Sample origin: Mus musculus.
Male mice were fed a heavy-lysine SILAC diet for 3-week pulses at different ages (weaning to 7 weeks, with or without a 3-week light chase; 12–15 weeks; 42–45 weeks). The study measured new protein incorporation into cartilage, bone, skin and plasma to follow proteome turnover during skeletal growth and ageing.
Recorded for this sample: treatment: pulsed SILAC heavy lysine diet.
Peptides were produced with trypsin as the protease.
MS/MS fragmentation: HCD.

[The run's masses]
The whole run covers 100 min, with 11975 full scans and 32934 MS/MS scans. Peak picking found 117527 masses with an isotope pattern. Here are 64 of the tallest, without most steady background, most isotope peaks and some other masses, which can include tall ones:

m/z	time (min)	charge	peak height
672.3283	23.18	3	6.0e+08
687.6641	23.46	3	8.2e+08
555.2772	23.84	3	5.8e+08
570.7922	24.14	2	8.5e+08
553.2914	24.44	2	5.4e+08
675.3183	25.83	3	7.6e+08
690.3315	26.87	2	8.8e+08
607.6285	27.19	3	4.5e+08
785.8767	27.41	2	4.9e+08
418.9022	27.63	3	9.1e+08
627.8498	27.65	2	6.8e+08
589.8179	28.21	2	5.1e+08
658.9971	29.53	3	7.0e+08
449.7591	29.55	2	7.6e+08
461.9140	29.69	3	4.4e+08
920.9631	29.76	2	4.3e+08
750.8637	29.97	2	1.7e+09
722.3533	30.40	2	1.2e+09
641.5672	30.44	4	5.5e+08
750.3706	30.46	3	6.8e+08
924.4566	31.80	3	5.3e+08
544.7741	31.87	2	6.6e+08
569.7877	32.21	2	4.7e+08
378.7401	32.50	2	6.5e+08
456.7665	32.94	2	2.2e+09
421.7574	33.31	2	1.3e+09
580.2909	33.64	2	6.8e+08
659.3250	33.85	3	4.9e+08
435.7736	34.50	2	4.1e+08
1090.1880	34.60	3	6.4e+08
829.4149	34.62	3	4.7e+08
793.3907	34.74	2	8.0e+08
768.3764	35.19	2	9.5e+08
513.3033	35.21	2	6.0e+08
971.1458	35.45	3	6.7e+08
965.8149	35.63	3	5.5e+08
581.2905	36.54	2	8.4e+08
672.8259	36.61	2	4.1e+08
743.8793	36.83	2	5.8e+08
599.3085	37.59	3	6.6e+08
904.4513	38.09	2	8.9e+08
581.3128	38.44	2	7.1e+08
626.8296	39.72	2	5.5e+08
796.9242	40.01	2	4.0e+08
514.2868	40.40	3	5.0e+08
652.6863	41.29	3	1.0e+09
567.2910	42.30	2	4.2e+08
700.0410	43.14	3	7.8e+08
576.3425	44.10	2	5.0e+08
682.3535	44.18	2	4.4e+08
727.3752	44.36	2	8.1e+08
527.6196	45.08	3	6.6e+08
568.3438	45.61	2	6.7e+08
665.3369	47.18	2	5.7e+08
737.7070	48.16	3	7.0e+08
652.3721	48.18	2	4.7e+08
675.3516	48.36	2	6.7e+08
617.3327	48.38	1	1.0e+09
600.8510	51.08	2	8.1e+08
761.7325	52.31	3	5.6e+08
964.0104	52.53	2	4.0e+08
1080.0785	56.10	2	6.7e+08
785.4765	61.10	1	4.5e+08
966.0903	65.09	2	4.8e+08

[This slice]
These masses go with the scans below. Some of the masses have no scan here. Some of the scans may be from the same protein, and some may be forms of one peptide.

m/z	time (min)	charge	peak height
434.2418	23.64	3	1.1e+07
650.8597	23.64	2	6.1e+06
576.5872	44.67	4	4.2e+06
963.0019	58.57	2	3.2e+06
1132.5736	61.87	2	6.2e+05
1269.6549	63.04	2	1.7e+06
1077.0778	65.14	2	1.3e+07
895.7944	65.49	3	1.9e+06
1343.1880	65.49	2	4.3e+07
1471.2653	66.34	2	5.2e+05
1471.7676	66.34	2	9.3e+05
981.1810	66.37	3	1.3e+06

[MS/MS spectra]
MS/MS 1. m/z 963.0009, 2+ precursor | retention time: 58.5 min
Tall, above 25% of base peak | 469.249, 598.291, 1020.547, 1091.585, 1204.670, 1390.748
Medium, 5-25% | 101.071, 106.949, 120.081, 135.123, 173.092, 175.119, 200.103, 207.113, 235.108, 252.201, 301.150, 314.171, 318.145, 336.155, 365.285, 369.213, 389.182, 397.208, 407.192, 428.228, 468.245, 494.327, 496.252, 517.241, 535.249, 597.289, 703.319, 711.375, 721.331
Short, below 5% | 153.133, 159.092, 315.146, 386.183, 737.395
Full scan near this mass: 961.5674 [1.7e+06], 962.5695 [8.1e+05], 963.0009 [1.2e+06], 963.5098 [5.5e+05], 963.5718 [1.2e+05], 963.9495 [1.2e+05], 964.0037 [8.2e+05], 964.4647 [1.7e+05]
Putative peptide: SFTAQWIAPSVQLTGYR (confidence 99%)
Ions assigned:
101.071 → imm Q
120.081 → imm F
159.092 → imm W
173.092 → internal TA
175.119 → y1
200.103 → internal AQ
207.113 → a2
235.108 → b2
301.150 → internal TAQ
315.146 → internal QW
318.145 → b3-18
336.155 → b3
369.213 → internal IAPS
386.183 → internal AQW
389.182 → b4-18
407.192 → b4
428.228 → internal QWI
496.252 → y4
517.241 → b5-18
535.249 → b5
703.319 → b6-18
721.331 → b6
737.395 → y6
1020.547 → y9
1091.585 → y10
1204.670 → y11
1390.748 → y12

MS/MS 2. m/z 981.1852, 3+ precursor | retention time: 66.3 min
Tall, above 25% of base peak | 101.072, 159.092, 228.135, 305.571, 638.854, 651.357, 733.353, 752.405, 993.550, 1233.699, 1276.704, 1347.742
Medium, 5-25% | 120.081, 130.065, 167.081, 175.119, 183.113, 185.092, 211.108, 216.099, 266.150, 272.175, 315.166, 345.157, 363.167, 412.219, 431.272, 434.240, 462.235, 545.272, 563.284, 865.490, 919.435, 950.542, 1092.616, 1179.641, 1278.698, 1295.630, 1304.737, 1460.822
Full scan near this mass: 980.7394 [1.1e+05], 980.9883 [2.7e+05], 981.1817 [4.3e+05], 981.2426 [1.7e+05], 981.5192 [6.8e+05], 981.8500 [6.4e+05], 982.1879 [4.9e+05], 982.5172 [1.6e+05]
Putative peptide: FSQVTPTSFTAQWIAPSVQLTGYR(+0.98)VR (confidence 90%)
Ions assigned:
101.072 → imm Q
120.081 → imm F
159.092 → imm W
167.081 → internal PS-18
175.119 → y1
185.092 → internal PS
216.099 → internal SQ
228.135 → internal QV
315.166 → internal SQV
345.157 → b3-18
363.167 → b3
412.219 → internal PSVQ
431.272 → y3
434.240 → a4
462.235 → b4
545.272 → b5-18
563.284 → b5
638.854 → y11^2
651.357 → y5
752.405 → y6
865.490 → y7
993.550 → y8
1092.616 → y9
1179.641 → y10
1276.704 → y11
1295.630 → b12
1347.742 → y12
1460.822 → y13

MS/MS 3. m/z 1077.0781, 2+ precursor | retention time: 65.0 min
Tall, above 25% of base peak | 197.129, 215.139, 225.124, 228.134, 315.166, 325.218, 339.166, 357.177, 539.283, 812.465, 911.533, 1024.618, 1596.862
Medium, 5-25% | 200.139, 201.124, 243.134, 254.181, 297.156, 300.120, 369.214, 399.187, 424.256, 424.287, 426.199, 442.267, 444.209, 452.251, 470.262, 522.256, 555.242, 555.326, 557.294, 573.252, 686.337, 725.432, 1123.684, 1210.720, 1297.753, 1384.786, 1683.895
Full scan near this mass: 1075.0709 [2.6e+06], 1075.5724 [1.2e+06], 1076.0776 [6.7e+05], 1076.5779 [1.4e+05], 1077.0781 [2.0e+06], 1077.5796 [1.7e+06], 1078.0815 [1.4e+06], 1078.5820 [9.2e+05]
Putative peptide: EINLSPDSSSVIVSGLMVATK(+6.02) (confidence 99%)
Ions assigned:
200.139 → internal IN-28
201.124 → internal LS
215.139 → a2
225.124 → b2-18
228.134 → internal IN
243.134 → b2
254.181 → y2
297.156 → internal NLS-18
300.120 → internal SPD
315.166 → internal NLS
325.218 → y3
339.166 → b3-18
357.177 → b3
424.287 → y4
442.267 → a4
452.251 → b4-18
470.262 → b4
539.283 → b5-18
555.326 → y5
557.294 → b5
573.252 → internal PDSSSV
725.432 → y7
812.465 → y8
911.533 → y9
1024.618 → y10
1123.684 → y11
1210.720 → y12
1297.753 → y13
1384.786 → y14
1596.862 → y16
1683.895 → y17

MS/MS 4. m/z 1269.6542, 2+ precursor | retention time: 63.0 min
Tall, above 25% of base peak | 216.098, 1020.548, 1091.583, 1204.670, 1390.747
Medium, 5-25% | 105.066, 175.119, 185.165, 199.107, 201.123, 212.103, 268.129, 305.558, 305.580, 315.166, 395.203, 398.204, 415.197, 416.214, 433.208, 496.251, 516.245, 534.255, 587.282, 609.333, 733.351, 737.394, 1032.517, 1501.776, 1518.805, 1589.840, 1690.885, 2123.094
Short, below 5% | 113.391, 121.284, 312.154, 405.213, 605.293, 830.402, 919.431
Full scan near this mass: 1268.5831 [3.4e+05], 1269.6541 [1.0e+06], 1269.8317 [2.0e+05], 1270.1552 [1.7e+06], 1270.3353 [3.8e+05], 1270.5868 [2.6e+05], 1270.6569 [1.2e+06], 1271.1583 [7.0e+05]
Compared with scan 1, the neutral mass is about 613.31 Da heavier. The peaks in common include scan 1's y1, y4, y6, y9, y10, y11 and y12.
Putative peptide: SQVTPTSFTAQWIAPSVQLTGYR (confidence 99%)
Ions assigned:
175.119 → y1
199.107 → internal TP
201.123 → internal VT
216.098 → b2
315.166 → b3
395.203 → y3
398.204 → b4-18
416.214 → b4
433.208 → internal PTSF
496.251 → y4
534.255 → internal PTSFT
605.293 → internal PTSFTA
609.333 → y5
737.394 → y6
830.402 → b8-18
1020.548 → y9
1091.583 → y10
1204.670 → y11
1390.747 → y12
1501.776 → y13-17
1518.805 → y13
1589.840 → y14
1690.885 → y15
2123.094 → y19

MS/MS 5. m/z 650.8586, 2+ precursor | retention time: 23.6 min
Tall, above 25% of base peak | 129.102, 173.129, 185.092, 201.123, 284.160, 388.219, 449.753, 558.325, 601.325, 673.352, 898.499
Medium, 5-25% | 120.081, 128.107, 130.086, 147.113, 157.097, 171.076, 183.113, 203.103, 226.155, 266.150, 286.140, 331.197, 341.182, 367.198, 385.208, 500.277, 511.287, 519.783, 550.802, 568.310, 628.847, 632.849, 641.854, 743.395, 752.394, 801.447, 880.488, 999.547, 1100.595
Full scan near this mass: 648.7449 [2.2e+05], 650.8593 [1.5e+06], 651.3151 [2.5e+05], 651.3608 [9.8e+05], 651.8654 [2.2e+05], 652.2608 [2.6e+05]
Putative peptide: VTTTPKN(+0.98)GLGPSK (confidence 99%)
Ions assigned:
129.102 → y1-18
130.086 → y1-17
147.113 → y1
157.097 → internal PS-28
173.129 → a2
183.113 → b2-18
185.092 → internal PS
201.123 → b2
203.103 → internal TT
226.155 → internal PK
284.160 → b3-18
286.140 → internal N(+0.98)GL
331.197 → y3
341.182 → internal PKN(+0.98)
385.208 → b4-18
388.219 → y4
449.753 → y9^2
511.287 → internal PKN(+0.98)GL
550.802 → y11^2
558.325 → y6
568.310 → internal PKN(+0.98)GLG
601.325 → y12^2
641.854 → p-18^2
673.352 → y7
743.395 → b7
801.447 → y8
880.488 → y9-18
898.499 → y9
999.547 → y10
1100.595 → y11

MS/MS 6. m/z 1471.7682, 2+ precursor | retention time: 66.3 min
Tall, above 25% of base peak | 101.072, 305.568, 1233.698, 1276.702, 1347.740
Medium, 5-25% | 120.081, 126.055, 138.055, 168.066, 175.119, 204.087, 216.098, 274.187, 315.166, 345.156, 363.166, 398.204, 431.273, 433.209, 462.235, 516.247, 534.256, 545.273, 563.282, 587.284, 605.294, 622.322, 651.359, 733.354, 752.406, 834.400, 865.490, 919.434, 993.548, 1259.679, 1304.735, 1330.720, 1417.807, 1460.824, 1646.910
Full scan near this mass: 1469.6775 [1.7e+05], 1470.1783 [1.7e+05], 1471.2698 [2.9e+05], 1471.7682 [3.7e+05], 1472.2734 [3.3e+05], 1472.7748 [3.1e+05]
Putative peptide: FSQVTPTSFTAQWIAPSVQ(+0.98)LTGYRVR via the M+1 peak (confidence 90%)
Ions assigned:
101.072 → imm Q
120.081 → imm F
175.119 → y1
216.098 → internal SQ
274.187 → y2
315.166 → internal SQV
345.156 → b3-18
363.166 → b3
433.209 → internal PTSF
462.235 → b4
534.256 → internal PTSFT
545.273 → b5-18
563.282 → b5
605.294 → internal PTSFTA
993.548 → y8
1259.679 → y11-17
1276.702 → y11
1330.720 → y12-17
1347.740 → y12
1460.824 → y13
1646.910 → y14

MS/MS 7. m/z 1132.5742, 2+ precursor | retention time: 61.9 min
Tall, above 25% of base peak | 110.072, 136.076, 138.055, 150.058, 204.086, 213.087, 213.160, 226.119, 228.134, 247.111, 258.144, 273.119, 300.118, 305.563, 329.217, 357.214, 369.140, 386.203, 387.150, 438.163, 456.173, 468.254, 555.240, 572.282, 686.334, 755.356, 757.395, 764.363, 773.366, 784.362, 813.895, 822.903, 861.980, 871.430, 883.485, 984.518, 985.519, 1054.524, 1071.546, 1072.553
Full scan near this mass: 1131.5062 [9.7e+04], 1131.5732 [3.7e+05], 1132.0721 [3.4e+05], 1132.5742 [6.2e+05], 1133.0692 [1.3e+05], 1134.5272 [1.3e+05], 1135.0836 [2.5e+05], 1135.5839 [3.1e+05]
Putative peptide: TGPMKEINLSPDSSSVIVSGLM via the M+2 peak (confidence 60%); alternatively none of these (confidence 40%)
Ions assigned:
150.058 → y1
228.134 → a3
258.144 → internal SGL
300.118 → internal SPD
357.214 → internal IVSG
387.150 → internal SPDS
757.395 → b7
764.363 → b15-17^2
813.895 → b16-17^2
871.430 → b8
984.518 → b9
985.519 → b9+i
1054.524 → b10-17
1071.546 → b10
1072.553 → b10+i

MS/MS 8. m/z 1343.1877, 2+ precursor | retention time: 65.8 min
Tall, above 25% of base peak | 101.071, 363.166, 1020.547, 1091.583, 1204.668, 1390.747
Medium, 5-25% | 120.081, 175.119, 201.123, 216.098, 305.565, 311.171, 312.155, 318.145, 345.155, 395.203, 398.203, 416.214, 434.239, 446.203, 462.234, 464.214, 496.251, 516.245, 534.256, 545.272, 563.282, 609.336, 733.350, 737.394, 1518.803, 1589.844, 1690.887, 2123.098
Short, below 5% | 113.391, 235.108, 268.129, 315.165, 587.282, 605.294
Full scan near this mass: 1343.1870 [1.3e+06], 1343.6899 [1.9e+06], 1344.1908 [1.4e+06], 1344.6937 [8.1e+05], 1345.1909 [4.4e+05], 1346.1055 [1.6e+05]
Compared with scan 4, the neutral mass is about 147.07 Da heavier. The peaks in common include scan 4's y9, y10, y11, y12, y13, y14, y15 and y19. Moved by the same mass: that scan's b2 to 363.166 (b3 here), b3 to 462.234 (b4 here), b4 to 563.282 (b5 here).
Putative peptide: FSQVTPTSFTAQWIAPSVQLTGYR (confidence 99%)
Ions assigned:
101.071 → imm Q
120.081 → imm F
175.119 → y1
201.123 → internal VT
216.098 → internal SQ
235.108 → b2
315.165 → internal SQV
345.155 → b3-18
363.166 → b3
395.203 → y3
416.214 → internal SQVT
434.239 → a4
462.234 → b4
496.251 → y4
534.256 → internal PTSFT
545.272 → b5-18
563.282 → b5
605.294 → internal PTSFTA
609.336 → y5
737.394 → y6
1020.547 → y9
1091.583 → y10
1204.668 → y11
1390.747 → y12
1518.803 → y13
1589.844 → y14
1690.887 → y15
2123.098 → y19

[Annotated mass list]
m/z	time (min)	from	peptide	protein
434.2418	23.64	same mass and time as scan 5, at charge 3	VTTTPKN(+0.98)GLGPSK	Fn1
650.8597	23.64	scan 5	VTTTPKN(+0.98)GLGPSK	Fn1
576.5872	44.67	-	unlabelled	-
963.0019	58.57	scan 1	SFTAQWIAPSVQLTGYR	Fn1
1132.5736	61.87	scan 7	TGPMKEINLSPDSSSVIVSGLM via the M+2 peak (uncertain)	Fn1, if the peptide is right
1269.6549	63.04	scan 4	SQVTPTSFTAQWIAPSVQLTGYR	Fn1
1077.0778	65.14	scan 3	EINLSPDSSSVIVSGLMVATK(+6.02)	Fn1
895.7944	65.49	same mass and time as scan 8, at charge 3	FSQVTPTSFTAQWIAPSVQLTGYR	Fn1
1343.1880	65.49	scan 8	FSQVTPTSFTAQWIAPSVQLTGYR	Fn1
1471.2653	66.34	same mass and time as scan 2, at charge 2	FSQVTPTSFTAQWIAPSVQLTGYR(+0.98)VR	Fn1
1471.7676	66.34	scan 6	FSQVTPTSFTAQWIAPSVQ(+0.98)LTGYRVR via the M+1 peak	Fn1
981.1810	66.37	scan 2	FSQVTPTSFTAQWIAPSVQLTGYR(+0.98)VR	Fn1

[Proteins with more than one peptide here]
- Scans 1, 2, 3, 4, 5, 6 and 8: 6 peptides of Fibronectin (Fn1, P11276). These scans cover residues 1664-1676, 1820-1845 and 1857-1877 of its 2477 residues. Scan 7 may belong here too.